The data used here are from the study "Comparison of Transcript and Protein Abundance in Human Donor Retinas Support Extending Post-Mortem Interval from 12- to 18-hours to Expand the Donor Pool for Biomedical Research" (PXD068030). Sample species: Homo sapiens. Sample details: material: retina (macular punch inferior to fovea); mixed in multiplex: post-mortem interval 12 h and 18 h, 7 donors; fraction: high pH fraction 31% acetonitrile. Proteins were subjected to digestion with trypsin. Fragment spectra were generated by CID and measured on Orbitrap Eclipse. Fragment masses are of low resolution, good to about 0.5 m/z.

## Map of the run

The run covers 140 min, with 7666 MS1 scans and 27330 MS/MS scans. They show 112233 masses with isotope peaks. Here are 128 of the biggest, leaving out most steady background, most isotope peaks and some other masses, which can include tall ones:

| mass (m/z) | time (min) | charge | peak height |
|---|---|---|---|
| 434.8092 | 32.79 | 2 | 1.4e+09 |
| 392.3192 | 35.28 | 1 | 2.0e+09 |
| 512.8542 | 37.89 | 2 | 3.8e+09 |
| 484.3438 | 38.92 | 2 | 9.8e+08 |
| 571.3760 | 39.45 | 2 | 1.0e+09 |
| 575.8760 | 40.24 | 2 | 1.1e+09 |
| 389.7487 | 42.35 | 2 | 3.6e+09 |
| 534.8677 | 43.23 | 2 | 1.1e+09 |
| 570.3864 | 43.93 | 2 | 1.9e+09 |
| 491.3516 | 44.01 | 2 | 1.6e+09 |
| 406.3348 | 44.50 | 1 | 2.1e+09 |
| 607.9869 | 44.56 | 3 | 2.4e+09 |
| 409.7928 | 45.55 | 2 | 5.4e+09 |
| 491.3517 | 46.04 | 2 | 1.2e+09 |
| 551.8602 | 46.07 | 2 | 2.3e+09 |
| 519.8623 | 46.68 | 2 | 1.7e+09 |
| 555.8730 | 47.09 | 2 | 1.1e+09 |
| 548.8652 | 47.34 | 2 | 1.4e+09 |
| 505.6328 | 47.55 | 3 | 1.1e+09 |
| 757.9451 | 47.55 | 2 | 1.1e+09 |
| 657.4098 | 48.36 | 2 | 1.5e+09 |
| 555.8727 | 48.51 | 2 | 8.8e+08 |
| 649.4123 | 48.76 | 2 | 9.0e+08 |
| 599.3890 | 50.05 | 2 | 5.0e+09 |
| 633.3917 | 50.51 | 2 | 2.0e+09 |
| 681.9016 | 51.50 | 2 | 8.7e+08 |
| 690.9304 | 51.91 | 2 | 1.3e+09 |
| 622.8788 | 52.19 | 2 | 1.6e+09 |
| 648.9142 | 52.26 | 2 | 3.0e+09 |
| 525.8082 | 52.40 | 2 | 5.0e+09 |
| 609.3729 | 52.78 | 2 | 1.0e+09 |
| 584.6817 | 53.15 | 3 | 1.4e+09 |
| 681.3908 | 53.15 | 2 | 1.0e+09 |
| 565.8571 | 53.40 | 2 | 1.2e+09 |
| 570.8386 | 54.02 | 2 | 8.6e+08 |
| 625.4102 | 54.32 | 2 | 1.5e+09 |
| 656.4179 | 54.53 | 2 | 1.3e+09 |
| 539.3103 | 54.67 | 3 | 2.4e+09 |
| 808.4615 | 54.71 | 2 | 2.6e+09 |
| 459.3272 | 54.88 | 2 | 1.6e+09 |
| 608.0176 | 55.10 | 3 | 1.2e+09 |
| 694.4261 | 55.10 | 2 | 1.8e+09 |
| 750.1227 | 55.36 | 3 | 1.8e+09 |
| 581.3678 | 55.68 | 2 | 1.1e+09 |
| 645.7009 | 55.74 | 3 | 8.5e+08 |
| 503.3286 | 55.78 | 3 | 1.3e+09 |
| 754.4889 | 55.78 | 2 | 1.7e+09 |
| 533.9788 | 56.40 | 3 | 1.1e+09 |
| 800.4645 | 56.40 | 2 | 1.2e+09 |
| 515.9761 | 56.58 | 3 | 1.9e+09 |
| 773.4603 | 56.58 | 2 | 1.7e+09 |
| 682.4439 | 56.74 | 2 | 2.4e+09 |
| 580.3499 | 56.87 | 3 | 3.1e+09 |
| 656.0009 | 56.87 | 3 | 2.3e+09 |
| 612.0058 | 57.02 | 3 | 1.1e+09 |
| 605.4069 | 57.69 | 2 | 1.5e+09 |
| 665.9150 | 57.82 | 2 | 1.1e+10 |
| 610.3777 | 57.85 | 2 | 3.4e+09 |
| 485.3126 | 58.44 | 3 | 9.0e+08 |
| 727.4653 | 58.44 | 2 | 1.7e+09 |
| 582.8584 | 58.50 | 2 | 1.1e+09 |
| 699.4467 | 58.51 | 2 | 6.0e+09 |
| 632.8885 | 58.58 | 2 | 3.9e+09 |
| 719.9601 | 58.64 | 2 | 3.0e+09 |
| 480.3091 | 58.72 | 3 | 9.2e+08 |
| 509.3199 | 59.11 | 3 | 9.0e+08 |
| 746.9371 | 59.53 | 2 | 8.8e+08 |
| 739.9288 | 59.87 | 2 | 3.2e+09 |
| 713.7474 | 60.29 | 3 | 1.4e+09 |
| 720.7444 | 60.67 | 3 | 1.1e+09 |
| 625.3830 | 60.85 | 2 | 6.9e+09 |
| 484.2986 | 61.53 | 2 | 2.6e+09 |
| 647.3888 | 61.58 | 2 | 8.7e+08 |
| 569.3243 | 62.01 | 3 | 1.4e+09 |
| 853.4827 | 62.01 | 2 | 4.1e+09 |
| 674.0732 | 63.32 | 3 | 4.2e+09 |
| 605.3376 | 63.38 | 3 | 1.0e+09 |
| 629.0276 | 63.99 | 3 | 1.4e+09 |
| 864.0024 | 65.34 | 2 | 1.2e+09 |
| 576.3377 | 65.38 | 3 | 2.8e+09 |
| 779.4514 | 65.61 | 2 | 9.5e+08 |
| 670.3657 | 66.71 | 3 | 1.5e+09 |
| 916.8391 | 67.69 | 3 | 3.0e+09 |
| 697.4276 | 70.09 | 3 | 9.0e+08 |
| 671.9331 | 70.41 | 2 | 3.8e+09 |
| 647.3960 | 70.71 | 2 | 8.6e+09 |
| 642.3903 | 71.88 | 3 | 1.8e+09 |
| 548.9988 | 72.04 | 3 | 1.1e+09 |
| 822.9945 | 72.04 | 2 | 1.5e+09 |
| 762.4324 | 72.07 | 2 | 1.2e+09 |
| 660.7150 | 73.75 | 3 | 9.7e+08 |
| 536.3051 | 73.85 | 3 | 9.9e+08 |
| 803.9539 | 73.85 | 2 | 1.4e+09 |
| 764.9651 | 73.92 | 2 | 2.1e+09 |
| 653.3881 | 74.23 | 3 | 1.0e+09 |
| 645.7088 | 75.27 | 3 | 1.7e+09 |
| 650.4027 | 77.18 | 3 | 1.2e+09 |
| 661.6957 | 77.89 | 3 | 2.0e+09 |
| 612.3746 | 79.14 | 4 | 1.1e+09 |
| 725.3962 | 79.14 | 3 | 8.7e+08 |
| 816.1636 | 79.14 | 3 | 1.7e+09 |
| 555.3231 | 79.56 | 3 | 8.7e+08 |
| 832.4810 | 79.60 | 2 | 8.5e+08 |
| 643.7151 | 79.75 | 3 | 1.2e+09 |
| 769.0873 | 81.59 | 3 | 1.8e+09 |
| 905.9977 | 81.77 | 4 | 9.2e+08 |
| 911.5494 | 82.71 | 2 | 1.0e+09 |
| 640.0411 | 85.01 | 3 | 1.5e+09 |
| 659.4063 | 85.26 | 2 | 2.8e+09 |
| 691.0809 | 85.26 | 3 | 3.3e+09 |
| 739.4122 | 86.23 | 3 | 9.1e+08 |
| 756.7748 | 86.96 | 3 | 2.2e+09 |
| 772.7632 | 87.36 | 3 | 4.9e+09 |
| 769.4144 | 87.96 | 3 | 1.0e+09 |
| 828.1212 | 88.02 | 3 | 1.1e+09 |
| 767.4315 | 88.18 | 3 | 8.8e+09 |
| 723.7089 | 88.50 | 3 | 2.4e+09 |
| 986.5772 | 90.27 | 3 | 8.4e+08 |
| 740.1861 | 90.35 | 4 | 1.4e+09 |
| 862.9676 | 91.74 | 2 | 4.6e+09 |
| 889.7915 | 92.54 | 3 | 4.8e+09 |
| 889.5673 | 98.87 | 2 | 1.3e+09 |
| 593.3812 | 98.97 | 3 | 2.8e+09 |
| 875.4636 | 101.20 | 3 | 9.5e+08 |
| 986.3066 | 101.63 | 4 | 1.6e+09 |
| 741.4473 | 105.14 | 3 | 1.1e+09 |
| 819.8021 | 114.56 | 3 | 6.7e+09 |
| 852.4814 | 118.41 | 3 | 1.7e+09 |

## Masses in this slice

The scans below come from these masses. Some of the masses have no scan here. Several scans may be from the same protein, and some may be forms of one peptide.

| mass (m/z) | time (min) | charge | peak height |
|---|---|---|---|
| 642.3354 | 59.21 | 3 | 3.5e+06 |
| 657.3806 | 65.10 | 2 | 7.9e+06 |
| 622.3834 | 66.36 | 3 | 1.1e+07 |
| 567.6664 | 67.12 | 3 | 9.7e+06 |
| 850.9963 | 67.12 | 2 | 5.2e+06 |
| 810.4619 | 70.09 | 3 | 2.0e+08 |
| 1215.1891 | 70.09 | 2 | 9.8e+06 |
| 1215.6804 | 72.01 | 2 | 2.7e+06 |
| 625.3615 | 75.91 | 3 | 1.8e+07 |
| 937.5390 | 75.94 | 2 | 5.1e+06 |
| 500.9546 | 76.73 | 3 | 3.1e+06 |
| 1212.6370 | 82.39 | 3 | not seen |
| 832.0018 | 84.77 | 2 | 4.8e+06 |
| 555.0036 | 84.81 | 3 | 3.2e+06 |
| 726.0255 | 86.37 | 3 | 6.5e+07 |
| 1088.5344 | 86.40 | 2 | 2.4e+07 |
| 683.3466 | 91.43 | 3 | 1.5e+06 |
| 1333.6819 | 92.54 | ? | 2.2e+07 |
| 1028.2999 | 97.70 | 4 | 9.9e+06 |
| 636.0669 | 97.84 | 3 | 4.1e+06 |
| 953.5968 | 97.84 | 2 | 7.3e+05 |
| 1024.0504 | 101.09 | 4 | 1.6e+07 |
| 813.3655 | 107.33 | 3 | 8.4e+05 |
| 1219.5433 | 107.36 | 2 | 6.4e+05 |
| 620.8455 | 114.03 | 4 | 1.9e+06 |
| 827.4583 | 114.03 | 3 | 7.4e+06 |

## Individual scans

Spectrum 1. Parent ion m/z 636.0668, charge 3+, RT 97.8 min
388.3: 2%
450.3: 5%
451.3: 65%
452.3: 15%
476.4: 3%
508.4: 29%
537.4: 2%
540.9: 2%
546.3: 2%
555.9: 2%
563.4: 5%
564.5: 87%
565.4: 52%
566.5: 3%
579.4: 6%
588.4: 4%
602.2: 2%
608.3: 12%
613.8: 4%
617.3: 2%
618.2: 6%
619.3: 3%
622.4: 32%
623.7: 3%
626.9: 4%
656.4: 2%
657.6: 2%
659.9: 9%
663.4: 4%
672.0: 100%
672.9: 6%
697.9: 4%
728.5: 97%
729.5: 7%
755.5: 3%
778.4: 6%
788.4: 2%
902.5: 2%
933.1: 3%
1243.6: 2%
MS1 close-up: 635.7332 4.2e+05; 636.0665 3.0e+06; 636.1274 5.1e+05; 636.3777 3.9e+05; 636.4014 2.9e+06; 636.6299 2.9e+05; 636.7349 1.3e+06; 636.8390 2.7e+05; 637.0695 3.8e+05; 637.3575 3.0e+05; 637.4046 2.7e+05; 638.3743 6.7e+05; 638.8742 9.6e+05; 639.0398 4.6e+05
Shortlist:
  [TMTpro]-VAIAENLLDVIK[TMTpro]	0.99
Ions assigned:
| m/z | ion |
|---|---|
| 451.3 | y1+ |
| 452.3 | y1+ isotope |
| 508.4 | b7++ |
| 546.3 | y2-H2O+ |
| 555.9 | b8-H2O++ |
| 564.5 | y2+ |
| 588.4 | b3+ |
| 622.4 | b9++ |
| 659.9 | y9++ |
| 663.4 | y3+ |
| 672.0 | b10++ |
| 728.5 | b11++ |
| 778.4 | y4+ |
| 788.4 | b5+ |
| 902.5 | b6+ |
| 1243.6 | b9+ |

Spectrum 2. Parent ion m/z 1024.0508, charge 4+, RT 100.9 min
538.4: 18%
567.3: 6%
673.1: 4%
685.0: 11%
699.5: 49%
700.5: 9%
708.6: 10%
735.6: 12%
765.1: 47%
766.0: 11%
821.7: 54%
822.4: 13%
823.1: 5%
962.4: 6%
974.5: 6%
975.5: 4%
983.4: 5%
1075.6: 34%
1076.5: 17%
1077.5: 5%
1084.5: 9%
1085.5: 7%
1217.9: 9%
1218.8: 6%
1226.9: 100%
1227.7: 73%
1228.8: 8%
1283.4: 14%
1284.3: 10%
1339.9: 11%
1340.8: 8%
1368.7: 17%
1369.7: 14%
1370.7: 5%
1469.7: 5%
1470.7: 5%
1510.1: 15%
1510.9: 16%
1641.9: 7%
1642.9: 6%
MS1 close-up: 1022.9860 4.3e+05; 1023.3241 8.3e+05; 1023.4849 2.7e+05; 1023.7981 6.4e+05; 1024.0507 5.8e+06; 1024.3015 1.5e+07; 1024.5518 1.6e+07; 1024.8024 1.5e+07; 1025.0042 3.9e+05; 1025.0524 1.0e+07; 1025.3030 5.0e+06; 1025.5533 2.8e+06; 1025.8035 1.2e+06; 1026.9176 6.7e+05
Shortlist:
  [TMTpro]-AMQAAGQIPATALLPTMTPDGLAVTPTPVPVVGSQMTR	0.60
  something else	0.40
Ions assigned:
| m/z | ion |
|---|---|
| 538.4 | b8++ |
| 673.1 | b11++ |
| 685.0 | y13++ |
| 708.6 | b12++ |
| 735.6 | y14++ |
| 765.1 | b13++ |
| 821.7 | b14++ |
| 962.4 | b7+ |
| 974.5 | y9+ |
| 975.5 | y9+ isotope |
| 1075.6 | b8+ |
| 1076.5 | b8+ isotope |
| 1217.9 | y24-H2O++ |
| 1226.9 | y24++ |
| 1283.4 | y25++ |
| 1339.9 | y26++ |
| 1368.7 | y13+ |
| 1369.7 | y13+ isotope |
| 1469.7 | y14+ |
| 1470.7 | y14+ isotope |
| 1510.1 | y30++ |
| 1510.9 | b28++ or b13-H2O+ |
| 1641.9 | b14+ |
| 1642.9 | b14+ isotope |

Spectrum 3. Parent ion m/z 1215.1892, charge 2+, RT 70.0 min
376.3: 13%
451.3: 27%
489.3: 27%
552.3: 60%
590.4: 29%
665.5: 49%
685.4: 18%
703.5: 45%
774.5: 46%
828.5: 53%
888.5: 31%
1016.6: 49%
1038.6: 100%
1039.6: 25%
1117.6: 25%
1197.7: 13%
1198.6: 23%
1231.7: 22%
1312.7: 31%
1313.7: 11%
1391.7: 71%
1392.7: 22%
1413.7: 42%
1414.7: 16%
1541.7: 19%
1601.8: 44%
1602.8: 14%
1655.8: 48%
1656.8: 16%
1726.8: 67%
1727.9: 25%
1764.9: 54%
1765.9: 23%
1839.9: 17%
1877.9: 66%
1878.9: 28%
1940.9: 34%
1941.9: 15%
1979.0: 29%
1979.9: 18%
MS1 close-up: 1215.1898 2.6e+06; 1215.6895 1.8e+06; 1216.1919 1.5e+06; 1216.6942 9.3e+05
Shortlist:
  [TMTpro]-AITIANQTNC[Carbamidomethyl]PLYITK[TMTpro]	0.99
Ions assigned:
| m/z | ion |
|---|---|
| 376.3 | b1+ |
| 451.3 | y1+ |
| 489.3 | b2+ |
| 552.3 | y2+ |
| 590.4 | b3+ |
| 665.5 | y3+ |
| 685.4 | b4-H2O+ |
| 703.5 | b4+ |
| 774.5 | b5+ |
| 828.5 | y4+ |
| 888.5 | b6+ |
| 1016.6 | b7+ |
| 1038.6 | y6+ |
| 1039.6 | y6+ isotope |
| 1117.6 | b8+ |
| 1198.6 | y7+ |
| 1231.7 | b9+ |
| 1312.7 | y8+ |
| 1313.7 | y8+ isotope |
| 1391.7 | b10+ |
| 1392.7 | b10+ isotope |
| 1413.7 | y9+ |
| 1414.7 | y9+ isotope |
| 1541.7 | y10+ |
| 1601.8 | b12+ |
| 1602.8 | b12+ isotope |
| 1655.8 | y11+ |
| 1656.8 | y11+ isotope |
| 1726.8 | y12+ |
| 1727.9 | y12+ isotope |
| 1764.9 | b13+ |
| 1765.9 | b13+ isotope |
| 1839.9 | y13+ |
| 1877.9 | b14+ |
| 1878.9 | b14+ isotope |
| 1940.9 | y14+ |
| 1941.9 | y14+ isotope |
| 1979.0 | b15+ |
| 1979.9 | b15+ isotope |

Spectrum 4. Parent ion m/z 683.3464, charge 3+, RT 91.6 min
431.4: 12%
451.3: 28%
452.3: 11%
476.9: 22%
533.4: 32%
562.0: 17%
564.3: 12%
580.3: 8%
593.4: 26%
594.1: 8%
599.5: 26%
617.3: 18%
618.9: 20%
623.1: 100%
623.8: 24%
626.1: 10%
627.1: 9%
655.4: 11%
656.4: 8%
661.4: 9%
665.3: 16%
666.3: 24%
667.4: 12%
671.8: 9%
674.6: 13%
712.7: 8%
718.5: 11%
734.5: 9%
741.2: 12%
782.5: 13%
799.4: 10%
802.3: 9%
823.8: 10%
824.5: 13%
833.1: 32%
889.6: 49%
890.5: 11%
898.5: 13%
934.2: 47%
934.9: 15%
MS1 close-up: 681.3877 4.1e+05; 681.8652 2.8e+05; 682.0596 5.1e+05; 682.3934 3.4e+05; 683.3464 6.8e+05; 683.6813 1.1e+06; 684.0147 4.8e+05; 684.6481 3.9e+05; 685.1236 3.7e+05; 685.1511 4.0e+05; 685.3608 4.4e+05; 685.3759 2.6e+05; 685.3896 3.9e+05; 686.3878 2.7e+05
Shortlist:
  [TMTpro]-FQLC[Carbamidomethyl]VLGQNAQTMAY	0.60
  something else	0.40
Ions assigned:
| m/z | ion |
|---|---|
| 533.4 | b6++ |
| 562.0 | b7++ |
| 580.3 | b2+ |
| 626.1 | b8++ |
| 666.3 | y6-H2O+ |
| 667.4 | y6-H2O+ isotope |
| 718.5 | b10++ |
| 782.5 | b11++ |
| 833.1 | b12++ |
| 889.6 | b13-H2O++ |
| 898.5 | b13++ |
| 934.2 | b14++ |

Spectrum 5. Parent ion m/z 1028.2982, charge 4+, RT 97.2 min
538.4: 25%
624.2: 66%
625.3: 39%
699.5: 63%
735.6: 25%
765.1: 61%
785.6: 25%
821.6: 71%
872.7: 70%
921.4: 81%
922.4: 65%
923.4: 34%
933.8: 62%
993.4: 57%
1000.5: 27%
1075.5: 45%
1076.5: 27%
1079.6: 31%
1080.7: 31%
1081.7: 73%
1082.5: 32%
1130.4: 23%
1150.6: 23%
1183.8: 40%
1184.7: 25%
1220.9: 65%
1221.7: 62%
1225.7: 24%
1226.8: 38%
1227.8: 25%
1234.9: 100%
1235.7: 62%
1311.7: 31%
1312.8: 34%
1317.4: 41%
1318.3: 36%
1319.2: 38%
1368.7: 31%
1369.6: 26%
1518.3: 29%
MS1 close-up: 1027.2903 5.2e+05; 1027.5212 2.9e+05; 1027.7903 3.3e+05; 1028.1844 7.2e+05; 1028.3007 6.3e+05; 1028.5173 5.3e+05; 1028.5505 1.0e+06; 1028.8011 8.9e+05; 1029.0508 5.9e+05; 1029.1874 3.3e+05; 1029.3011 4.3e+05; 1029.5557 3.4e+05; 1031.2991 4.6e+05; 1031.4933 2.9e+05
Shortlist:
  [TMTpro]-AMQAAGQIPATALLPTM[Oxidation]TPDGLAVTPTPVPVVGSQMTR selected as M+1	0.50
  [TMTpro]-AMQAAGQIPATALLPTM[Oxidation]TPDGLAVTPTPVPVVGSQ[Deamidated]MTR	0.05
  something else	0.45
The 1 Da shift has two readings: isotope or deamidation.
Ions assigned, taking the likeliest candidate:
| m/z | ion |
|---|---|
| 538.4 | b8++ |
| 735.6 | y14++ |
| 1075.5 | b8+ |
| 1076.5 | b8+ isotope |
| 1150.6 | b20++ |
| 1225.7 | b10-H2O+ or y24-H2O++ |
| 1234.9 | y24++ |
| 1311.7 | b24-H2O++ |
| 1368.7 | y13+ |
| 1369.6 | y13+ isotope |

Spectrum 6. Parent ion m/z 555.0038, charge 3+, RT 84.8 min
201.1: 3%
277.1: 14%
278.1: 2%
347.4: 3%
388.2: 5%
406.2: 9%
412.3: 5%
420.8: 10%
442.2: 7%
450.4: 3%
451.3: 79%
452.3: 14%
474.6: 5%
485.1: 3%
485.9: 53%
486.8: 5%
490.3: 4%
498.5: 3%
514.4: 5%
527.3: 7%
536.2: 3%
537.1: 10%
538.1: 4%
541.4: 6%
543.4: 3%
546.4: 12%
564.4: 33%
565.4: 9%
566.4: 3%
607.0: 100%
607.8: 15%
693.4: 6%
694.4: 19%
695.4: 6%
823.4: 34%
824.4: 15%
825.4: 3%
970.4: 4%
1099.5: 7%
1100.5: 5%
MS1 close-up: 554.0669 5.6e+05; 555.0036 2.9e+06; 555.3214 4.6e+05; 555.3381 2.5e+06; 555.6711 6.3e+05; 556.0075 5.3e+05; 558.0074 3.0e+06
Shortlist:
  [TMTpro]-YLIEFELK[TMTpro]	0.99
Ions assigned:
| m/z | ion |
|---|---|
| 347.4 | y3++ |
| 420.8 | y4++ |
| 451.3 | y1+ |
| 452.3 | y1+ isotope |
| 485.9 | b5++ |
| 541.4 | b6-H2O++ |
| 546.4 | y2-H2O+ |
| 564.4 | y2+ |
| 565.4 | y2+ isotope |
| 607.0 | b7++ |
| 693.4 | y3+ |
| 694.4 | b3+ |
| 695.4 | b3+ isotope |
| 823.4 | b4+ |
| 824.4 | b4+ isotope |
| 970.4 | b5+ |
| 1099.5 | b6+ |
| 1100.5 | b6+ isotope |

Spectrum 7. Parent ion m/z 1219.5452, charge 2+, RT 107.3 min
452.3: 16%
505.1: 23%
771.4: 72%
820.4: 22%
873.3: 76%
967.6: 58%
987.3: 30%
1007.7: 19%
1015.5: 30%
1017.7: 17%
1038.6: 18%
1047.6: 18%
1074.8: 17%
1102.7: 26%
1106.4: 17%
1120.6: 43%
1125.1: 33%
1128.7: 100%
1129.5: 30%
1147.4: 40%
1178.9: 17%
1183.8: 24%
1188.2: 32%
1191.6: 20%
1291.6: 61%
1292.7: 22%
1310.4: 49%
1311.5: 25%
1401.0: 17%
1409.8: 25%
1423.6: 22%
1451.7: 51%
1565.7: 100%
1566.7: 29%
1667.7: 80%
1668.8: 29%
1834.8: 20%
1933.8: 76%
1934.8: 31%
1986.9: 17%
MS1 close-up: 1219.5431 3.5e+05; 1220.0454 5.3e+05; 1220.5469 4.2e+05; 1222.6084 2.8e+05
Shortlist:
  [TMTpro]-FSTMPFLYC[Carbamidomethyl]NPGDVC[Carbamidomethyl]YY	0.99
Ions assigned:
| m/z | ion |
|---|---|
| 452.3 | b1+ |
| 505.1 | y3+ |
| 771.4 | b4+ |
| 873.3 | y7+ |
| 987.3 | y8+ |
| 1015.5 | b6+ |
| 1128.7 | b7+ |
| 1129.5 | b7+ isotope |
| 1147.4 | y9+ |
| 1291.6 | b8+ |
| 1292.7 | b8+ isotope |
| 1310.4 | y10+ |
| 1311.5 | y10+ isotope |
| 1423.6 | y11+ |
| 1451.7 | b9+ |
| 1565.7 | b10+ |
| 1566.7 | b10+ isotope |
| 1667.7 | y13+ |
| 1668.8 | y13+ isotope |
| 1834.8 | b13+ |
| 1933.8 | b14+ |
| 1934.8 | b14+ isotope |
| 1986.9 | y16+ |

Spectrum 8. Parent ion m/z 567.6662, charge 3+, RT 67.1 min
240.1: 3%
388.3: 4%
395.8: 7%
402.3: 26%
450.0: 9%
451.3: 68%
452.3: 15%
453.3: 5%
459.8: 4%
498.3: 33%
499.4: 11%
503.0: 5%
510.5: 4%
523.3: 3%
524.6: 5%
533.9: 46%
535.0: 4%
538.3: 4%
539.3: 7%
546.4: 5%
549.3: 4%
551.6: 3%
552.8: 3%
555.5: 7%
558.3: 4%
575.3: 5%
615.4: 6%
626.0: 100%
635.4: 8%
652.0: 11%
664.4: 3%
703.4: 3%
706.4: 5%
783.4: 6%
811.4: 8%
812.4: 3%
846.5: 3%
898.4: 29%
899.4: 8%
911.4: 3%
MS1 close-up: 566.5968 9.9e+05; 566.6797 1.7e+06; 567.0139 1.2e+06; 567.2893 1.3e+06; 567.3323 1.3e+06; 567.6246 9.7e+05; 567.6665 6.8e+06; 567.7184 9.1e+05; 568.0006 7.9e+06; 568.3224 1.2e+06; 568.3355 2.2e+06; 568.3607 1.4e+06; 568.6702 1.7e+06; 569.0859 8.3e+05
Shortlist:
  [TMTpro]-FYPADPAALK[TMTpro]	0.99
Ions assigned:
| m/z | ion |
|---|---|
| 402.3 | y5++ |
| 450.0 | b5++ |
| 451.3 | y1+ |
| 459.8 | y6++ |
| 498.3 | b6++ |
| 533.9 | b7++ |
| 546.4 | y2-H2O+ |
| 615.4 | b2+ |
| 626.0 | b9++ |
| 635.4 | y3+ |
| 706.4 | y4+ |
| 783.4 | b4+ |
| 898.4 | b5+ |
| 899.4 | b5+ isotope |

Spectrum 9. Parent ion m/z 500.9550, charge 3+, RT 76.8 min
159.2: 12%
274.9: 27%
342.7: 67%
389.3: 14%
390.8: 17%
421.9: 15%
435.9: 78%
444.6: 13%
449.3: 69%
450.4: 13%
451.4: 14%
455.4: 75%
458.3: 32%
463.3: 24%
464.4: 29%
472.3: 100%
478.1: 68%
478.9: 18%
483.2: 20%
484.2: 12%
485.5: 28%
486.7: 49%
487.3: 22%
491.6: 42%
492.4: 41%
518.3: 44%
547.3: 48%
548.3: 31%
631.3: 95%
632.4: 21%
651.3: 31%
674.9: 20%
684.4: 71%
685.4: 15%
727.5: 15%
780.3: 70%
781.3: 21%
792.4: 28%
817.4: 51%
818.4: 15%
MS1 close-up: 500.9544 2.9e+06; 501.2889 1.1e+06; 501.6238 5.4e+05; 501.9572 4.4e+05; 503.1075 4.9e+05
Shortlist:
  [TMTpro]-LEHWLETLR	0.99
Ions assigned:
| m/z | ion |
|---|---|
| 159.2 | W immonium |
| 342.7 | b3++ |
| 389.3 | y3+ |
| 435.9 | b4++ |
| 478.1 | y7++ |
| 518.3 | y4+ |
| 547.3 | b2+ |
| 631.3 | y5+ |
| 632.4 | y5+ isotope |
| 684.4 | b3+ |
| 685.4 | b3+ isotope |
| 817.4 | y6+ |
| 818.4 | y6+ isotope |

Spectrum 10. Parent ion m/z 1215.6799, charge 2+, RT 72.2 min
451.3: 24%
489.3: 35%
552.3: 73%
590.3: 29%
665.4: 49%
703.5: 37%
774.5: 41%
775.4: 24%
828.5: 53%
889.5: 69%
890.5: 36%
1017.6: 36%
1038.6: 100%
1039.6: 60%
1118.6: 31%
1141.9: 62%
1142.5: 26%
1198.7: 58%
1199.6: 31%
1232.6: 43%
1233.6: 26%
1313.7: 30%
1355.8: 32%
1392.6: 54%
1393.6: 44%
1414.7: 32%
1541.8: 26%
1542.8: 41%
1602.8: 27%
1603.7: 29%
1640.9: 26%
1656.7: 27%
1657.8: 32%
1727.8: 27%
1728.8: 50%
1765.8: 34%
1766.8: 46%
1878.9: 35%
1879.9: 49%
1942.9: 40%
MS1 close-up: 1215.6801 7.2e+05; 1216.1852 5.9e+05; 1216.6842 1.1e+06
Compared with scan 3, the neutral mass is about 0.98 Da heavier. Recurring here: that scan's b5+, y1+, y2+, y3+, y4+, y6+, y7+ and y10+.
Shortlist:
  [TMTpro]-AITIAN[Deamidated]QTNC[Carbamidomethyl]PLYITK[TMTpro]	0.90
  [TMTpro]-AITIANQTN[Deamidated]C[Carbamidomethyl]PLYITK[TMTpro]	0.05
These differ only in where the modification sits.
Ions assigned, taking the likeliest candidate:
| m/z | ion |
|---|---|
| 451.3 | y1+ |
| 489.3 | b2+ |
| 552.3 | y2+ |
| 590.3 | b3+ |
| 665.4 | y3+ |
| 703.5 | b4+ |
| 774.5 | b5+ |
| 775.4 | b5+ isotope |
| 828.5 | y4+ |
| 889.5 | b6+ |
| 890.5 | b6+ isotope |
| 1017.6 | b7+ |
| 1038.6 | y6+ |
| 1039.6 | y6+ isotope |
| 1118.6 | b8+ |
| 1198.7 | y7+ |
| 1199.6 | y7+ isotope |
| 1232.6 | b9+ |
| 1233.6 | b9+ isotope |
| 1392.6 | b10+ |
| 1393.6 | b10+ isotope |
| 1541.8 | y10+ |
| 1602.8 | b12+ |
| 1603.7 | b12+ isotope |
| 1656.7 | y11+ |
| 1657.8 | y11+ isotope |
| 1727.8 | y12+ |
| 1765.8 | b13+ |
| 1766.8 | b13+ isotope |
| 1878.9 | b14+ |
| 1879.9 | b14+ isotope |

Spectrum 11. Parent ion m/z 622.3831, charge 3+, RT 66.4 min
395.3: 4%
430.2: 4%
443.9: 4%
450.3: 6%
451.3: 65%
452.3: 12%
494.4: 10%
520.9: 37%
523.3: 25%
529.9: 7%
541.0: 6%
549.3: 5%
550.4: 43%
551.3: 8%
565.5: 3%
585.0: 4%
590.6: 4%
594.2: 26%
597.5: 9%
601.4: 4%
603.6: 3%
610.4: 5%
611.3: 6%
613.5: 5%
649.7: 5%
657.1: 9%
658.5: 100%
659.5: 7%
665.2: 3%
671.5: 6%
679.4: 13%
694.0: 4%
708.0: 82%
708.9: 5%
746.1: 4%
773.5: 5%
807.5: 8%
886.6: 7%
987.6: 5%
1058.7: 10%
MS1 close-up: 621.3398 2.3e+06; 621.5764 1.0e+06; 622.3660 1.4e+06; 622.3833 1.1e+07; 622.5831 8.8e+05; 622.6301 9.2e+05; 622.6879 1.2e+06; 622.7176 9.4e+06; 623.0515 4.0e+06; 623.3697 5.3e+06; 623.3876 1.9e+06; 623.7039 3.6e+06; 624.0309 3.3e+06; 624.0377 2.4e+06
Shortlist:
  [TMTpro]-LGIGQLTAQEVK[TMTpro]	0.99
Ions assigned:
| m/z | ion |
|---|---|
| 443.9 | b6++ |
| 451.3 | y1+ |
| 452.3 | y1+ isotope |
| 494.4 | b7++ |
| 520.9 | b8-H2O++ |
| 529.9 | b8++ |
| 550.4 | y2+ |
| 551.3 | y2+ isotope |
| 594.2 | b9++ |
| 658.5 | b10++ |
| 679.4 | y3+ |
| 708.0 | b11++ |
| 773.5 | b5+ |
| 807.5 | y4+ |
| 886.6 | b6+ |
| 987.6 | b7+ |
| 1058.7 | b8+ |

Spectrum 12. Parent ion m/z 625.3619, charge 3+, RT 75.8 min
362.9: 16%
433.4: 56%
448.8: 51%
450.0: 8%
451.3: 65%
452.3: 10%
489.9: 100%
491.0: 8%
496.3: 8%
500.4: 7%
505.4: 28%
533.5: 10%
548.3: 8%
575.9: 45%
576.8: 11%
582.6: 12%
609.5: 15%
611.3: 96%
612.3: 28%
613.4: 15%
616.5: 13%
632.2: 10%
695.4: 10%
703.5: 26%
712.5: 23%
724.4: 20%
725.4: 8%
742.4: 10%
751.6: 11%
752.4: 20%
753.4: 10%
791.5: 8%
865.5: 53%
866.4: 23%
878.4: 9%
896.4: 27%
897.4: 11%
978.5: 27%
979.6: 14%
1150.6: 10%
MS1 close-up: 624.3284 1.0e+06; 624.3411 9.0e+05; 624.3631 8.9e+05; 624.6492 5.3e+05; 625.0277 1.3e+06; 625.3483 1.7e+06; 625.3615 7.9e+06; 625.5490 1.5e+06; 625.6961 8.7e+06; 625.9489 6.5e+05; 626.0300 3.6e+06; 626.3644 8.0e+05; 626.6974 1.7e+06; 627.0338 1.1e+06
Shortlist:
  [TMTpro]-ATAFGILN[Deamidated]GLC[Carbamidomethyl]K[TMTpro]	0.98
Ions assigned:
| m/z | ion |
|---|---|
| 362.9 | y3++ |
| 433.4 | b6++ |
| 448.8 | y5++ |
| 451.3 | y1+ |
| 452.3 | y1+ isotope |
| 489.9 | b7++ |
| 496.3 | y6-H2O++ |
| 505.4 | y6++ |
| 548.3 | b3+ |
| 575.9 | b9++ |
| 611.3 | y2+ |
| 612.3 | y2+ isotope |
| 632.2 | b10++ |
| 695.4 | b4+ |
| 703.5 | b11-H2O++ |
| 712.5 | b11++ |
| 724.4 | y3+ |
| 725.4 | y3+ isotope |
| 752.4 | b5+ |
| 753.4 | b5+ isotope |
| 865.5 | b6+ |
| 866.4 | b6+ isotope |
| 878.4 | y5-H2O+ |
| 896.4 | y5+ |
| 897.4 | y5+ isotope |
| 978.5 | b7+ |
| 979.6 | b7+ isotope |
| 1150.6 | b9+ |

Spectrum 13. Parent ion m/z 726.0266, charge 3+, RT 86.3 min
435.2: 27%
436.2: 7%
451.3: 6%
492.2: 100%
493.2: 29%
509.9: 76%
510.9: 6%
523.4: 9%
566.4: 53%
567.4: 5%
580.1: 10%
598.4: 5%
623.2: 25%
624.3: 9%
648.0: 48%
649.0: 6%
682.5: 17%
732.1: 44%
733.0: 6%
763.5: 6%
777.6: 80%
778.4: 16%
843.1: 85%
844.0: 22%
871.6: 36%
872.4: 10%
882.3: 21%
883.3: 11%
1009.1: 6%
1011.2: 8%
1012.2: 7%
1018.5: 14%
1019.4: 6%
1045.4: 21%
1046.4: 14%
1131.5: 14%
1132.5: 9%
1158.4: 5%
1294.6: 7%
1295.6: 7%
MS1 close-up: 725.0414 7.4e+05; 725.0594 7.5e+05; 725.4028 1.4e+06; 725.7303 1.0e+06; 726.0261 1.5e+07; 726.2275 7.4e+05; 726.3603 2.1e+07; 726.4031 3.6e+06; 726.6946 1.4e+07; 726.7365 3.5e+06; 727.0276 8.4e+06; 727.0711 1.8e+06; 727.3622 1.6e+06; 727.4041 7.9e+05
Shortlist:
  [TMTpro]-QVWDNALYC[Carbamidomethyl]VMGPYR	0.99
Ions assigned:
| m/z | ion |
|---|---|
| 435.2 | y3+ |
| 436.2 | y3+ isotope |
| 492.2 | y4+ |
| 493.2 | y4+ isotope |
| 509.9 | b6++ |
| 523.4 | y8++ |
| 566.4 | b7++ |
| 580.1 | y9++ |
| 623.2 | y5+ |
| 624.3 | y5+ isotope |
| 648.0 | b8++ |
| 777.6 | b10++ |
| 843.1 | b11++ |
| 871.6 | b12++ |
| 882.3 | y7+ |
| 883.3 | y7+ isotope |
| 1018.5 | b6+ |
| 1019.4 | b6+ isotope |
| 1045.4 | y8+ |
| 1046.4 | y8+ isotope |
| 1131.5 | b7+ |
| 1132.5 | b7+ isotope |
| 1158.4 | y9+ |
| 1294.6 | b8+ |
| 1295.6 | b8+ isotope |

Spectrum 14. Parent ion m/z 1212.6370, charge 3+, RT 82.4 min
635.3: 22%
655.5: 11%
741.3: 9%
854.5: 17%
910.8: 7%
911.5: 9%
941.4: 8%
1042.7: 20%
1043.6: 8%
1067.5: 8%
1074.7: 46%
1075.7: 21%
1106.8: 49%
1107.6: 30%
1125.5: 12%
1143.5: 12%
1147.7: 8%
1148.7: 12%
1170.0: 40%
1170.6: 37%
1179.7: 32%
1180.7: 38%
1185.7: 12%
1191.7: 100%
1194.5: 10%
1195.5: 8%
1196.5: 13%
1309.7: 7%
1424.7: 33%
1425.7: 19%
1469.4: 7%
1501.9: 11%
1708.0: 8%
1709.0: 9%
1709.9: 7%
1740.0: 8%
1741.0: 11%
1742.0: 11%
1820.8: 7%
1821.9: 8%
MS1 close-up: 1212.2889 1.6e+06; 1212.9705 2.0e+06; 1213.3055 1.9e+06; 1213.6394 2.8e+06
Shortlist:
  [TMTpro]-SYWLSTTAPLPM[Oxidation]M[Oxidation]PVAEDEIK[TMTpro]PYISR	0.90
Ions assigned:
| m/z | ion |
|---|---|
| 635.3 | y5+ |
| 655.5 | y8++ |
| 741.3 | b3+ |
| 854.5 | b4+ |
| 910.8 | y13++ |
| 941.4 | b5+ |
| 1067.5 | y6+ |
| 1106.8 | y16++ or b17++ |
| 1125.5 | b7-H2O+ |
| 1143.5 | b7+ |
| 1180.7 | y7+ |
| 1196.5 | b8-H2O+ |
| 1309.7 | y8+ |
| 1424.7 | y9+ or b10+ |
| 1820.8 | y13+ |
| 1821.9 | y13+ isotope |

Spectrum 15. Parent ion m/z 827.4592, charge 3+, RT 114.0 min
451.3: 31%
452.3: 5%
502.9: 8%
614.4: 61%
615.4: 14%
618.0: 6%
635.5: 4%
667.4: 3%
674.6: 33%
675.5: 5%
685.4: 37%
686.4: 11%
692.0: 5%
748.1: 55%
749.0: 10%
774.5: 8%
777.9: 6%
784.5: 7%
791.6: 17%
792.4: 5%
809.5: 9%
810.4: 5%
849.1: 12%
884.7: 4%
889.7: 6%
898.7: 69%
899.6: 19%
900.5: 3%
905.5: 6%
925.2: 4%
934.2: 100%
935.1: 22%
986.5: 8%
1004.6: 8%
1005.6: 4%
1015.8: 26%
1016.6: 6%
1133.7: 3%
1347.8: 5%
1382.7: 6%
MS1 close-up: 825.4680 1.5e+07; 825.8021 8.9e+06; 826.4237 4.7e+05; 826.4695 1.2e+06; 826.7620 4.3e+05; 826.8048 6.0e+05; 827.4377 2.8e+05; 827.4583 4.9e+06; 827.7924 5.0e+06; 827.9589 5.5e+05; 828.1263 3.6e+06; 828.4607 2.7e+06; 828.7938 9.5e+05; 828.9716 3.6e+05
Shortlist:
  [TMTpro]-AIATLMVDDLFSDVAYK[TMTpro]	0.99
Ions assigned:
| m/z | ion |
|---|---|
| 451.3 | y1+ |
| 452.3 | y1+ isotope |
| 614.4 | y2+ |
| 615.4 | y2+ isotope |
| 618.0 | b9++ |
| 667.4 | y3-H2O+ |
| 674.6 | b10++ |
| 685.4 | y3+ |
| 686.4 | y3+ isotope |
| 748.1 | b11++ |
| 774.5 | b5+ |
| 784.5 | y4+ |
| 791.6 | b12++ |
| 849.1 | b13++ |
| 898.7 | b14++ |
| 905.5 | b6+ |
| 925.2 | b15-H2O++ |
| 934.2 | b15++ |
| 986.5 | y6+ |
| 1004.6 | b7+ |
| 1005.6 | b7+ isotope |
| 1015.8 | b16++ |
| 1133.7 | y7+ |
| 1347.8 | b10+ |

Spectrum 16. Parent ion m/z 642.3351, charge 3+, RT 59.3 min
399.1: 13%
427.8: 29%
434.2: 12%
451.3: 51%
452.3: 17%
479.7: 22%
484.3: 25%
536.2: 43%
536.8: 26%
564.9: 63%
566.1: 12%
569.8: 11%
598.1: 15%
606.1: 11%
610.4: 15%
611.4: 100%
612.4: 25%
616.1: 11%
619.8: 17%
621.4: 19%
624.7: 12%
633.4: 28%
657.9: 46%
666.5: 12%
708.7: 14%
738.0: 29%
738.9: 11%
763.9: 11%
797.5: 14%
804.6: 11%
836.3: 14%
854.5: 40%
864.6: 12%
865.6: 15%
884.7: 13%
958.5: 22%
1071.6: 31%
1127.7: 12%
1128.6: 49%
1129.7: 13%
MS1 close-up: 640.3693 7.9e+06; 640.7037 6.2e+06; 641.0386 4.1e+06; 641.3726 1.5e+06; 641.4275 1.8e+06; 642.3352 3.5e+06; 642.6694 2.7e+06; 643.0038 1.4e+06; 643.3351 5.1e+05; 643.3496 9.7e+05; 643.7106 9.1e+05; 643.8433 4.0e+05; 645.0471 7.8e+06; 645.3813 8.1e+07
Shortlist:
  [TMTpro]-TATGC[Carbamidomethyl]YIGWC[Carbamidomethyl]K[TMTpro]	0.99
Ions assigned:
| m/z | ion |
|---|---|
| 427.8 | y4++ |
| 451.3 | y1+ |
| 452.3 | y1+ isotope |
| 479.7 | b6++ |
| 484.3 | y5++ |
| 536.2 | b7++ |
| 564.9 | b8++ |
| 611.4 | y2+ |
| 612.4 | y2+ isotope |
| 657.9 | b9++ |
| 738.0 | b10++ |
| 797.5 | y3+ |
| 854.5 | y4+ |
| 958.5 | b6+ |
| 1071.6 | b7+ |
| 1128.6 | b8+ |
| 1129.7 | b8+ isotope |

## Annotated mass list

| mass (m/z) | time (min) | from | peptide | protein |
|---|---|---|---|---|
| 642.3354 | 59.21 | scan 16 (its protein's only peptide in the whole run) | [TMTpro]-TATGC[Carbamidomethyl]YIGWC[Carbamidomethyl]K[TMTpro] | APOOL (rests on one peptide) |
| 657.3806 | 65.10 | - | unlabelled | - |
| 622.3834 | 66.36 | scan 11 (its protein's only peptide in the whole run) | [TMTpro]-LGIGQLTAQEVK[TMTpro] | LETMD1 (rests on one peptide) |
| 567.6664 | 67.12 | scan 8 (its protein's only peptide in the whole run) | [TMTpro]-FYPADPAALK[TMTpro] | FRMD5 (rests on one peptide) |
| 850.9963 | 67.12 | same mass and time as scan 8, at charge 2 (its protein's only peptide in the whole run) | [TMTpro]-FYPADPAALK[TMTpro] | FRMD5 (rests on one peptide) |
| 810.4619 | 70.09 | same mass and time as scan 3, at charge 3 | [TMTpro]-AITIANQTNC[Carbamidomethyl]PLYITK[TMTpro] | DPYSL2 |
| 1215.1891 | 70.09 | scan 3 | [TMTpro]-AITIANQTNC[Carbamidomethyl]PLYITK[TMTpro] | DPYSL2 |
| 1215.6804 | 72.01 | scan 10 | [TMTpro]-AITIAN[Deamidated]QTNC[Carbamidomethyl]PLYITK[TMTpro] (site uncertain) | DPYSL2 |
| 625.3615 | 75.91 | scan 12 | [TMTpro]-ATAFGILN[Deamidated]GLC[Carbamidomethyl]K[TMTpro] | SV2B |
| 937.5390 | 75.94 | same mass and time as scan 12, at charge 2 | [TMTpro]-ATAFGILN[Deamidated]GLC[Carbamidomethyl]K[TMTpro] | SV2B |
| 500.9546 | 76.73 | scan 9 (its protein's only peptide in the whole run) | [TMTpro]-LEHWLETLR | LIMK1 (rests on one peptide) |
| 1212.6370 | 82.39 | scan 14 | [TMTpro]-SYWLSTTAPLPM[Oxidation]M[Oxidation]PVAEDEIK[TMTpro]PYISR | COL4A2 |
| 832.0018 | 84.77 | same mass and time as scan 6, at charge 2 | [TMTpro]-YLIEFELK[TMTpro] | GAPVD1 |
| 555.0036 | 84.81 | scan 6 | [TMTpro]-YLIEFELK[TMTpro] | GAPVD1 |
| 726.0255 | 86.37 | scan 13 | [TMTpro]-QVWDNALYC[Carbamidomethyl]VMGPYR | SV2B |
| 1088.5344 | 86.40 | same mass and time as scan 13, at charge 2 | [TMTpro]-QVWDNALYC[Carbamidomethyl]VMGPYR | SV2B |
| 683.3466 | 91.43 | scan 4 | [TMTpro]-FQLC[Carbamidomethyl]VLGQNAQTMAY (uncertain) | CSDE1, if the peptide is right |
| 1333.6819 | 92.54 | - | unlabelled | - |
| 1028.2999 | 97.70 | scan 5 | [TMTpro]-AMQAAGQIPATALLPTM[Oxidation]TPDGLAVTPTPVPVVGSQMTR selected as M+1 (uncertain) | U2AF2, if the peptide is right |
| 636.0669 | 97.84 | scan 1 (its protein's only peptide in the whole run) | [TMTpro]-VAIAENLLDVIK[TMTpro] | AHCTF1 (rests on one peptide) |
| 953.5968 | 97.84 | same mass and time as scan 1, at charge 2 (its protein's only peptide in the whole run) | [TMTpro]-VAIAENLLDVIK[TMTpro] | AHCTF1 (rests on one peptide) |
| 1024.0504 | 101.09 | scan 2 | [TMTpro]-AMQAAGQIPATALLPTMTPDGLAVTPTPVPVVGSQMTR (uncertain) | U2AF2, if the peptide is right |
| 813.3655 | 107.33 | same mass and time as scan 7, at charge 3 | [TMTpro]-FSTMPFLYC[Carbamidomethyl]NPGDVC[Carbamidomethyl]YY | COL4A2 |
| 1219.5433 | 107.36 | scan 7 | [TMTpro]-FSTMPFLYC[Carbamidomethyl]NPGDVC[Carbamidomethyl]YY | COL4A2 |
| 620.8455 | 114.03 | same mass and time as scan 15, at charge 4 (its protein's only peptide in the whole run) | [TMTpro]-AIATLMVDDLFSDVAYK[TMTpro] | SLC4A5 (rests on one peptide) |
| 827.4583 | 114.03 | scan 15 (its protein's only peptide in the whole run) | [TMTpro]-AIATLMVDDLFSDVAYK[TMTpro] | SLC4A5 (rests on one peptide) |

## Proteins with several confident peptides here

- Scans 7 and 14: 2 peptides of Collagen alpha-2(IV) chain (COL4A2, P08572). These scans cover residues 1541-1557 and 1564-1589 of its 1712 residues.
- Scans 12 and 13: 2 peptides of Synaptic vesicle glycoprotein 2B (SV2B, Q7L1I2). These scans cover residues 373-387 and 624-635 of its 683 residues.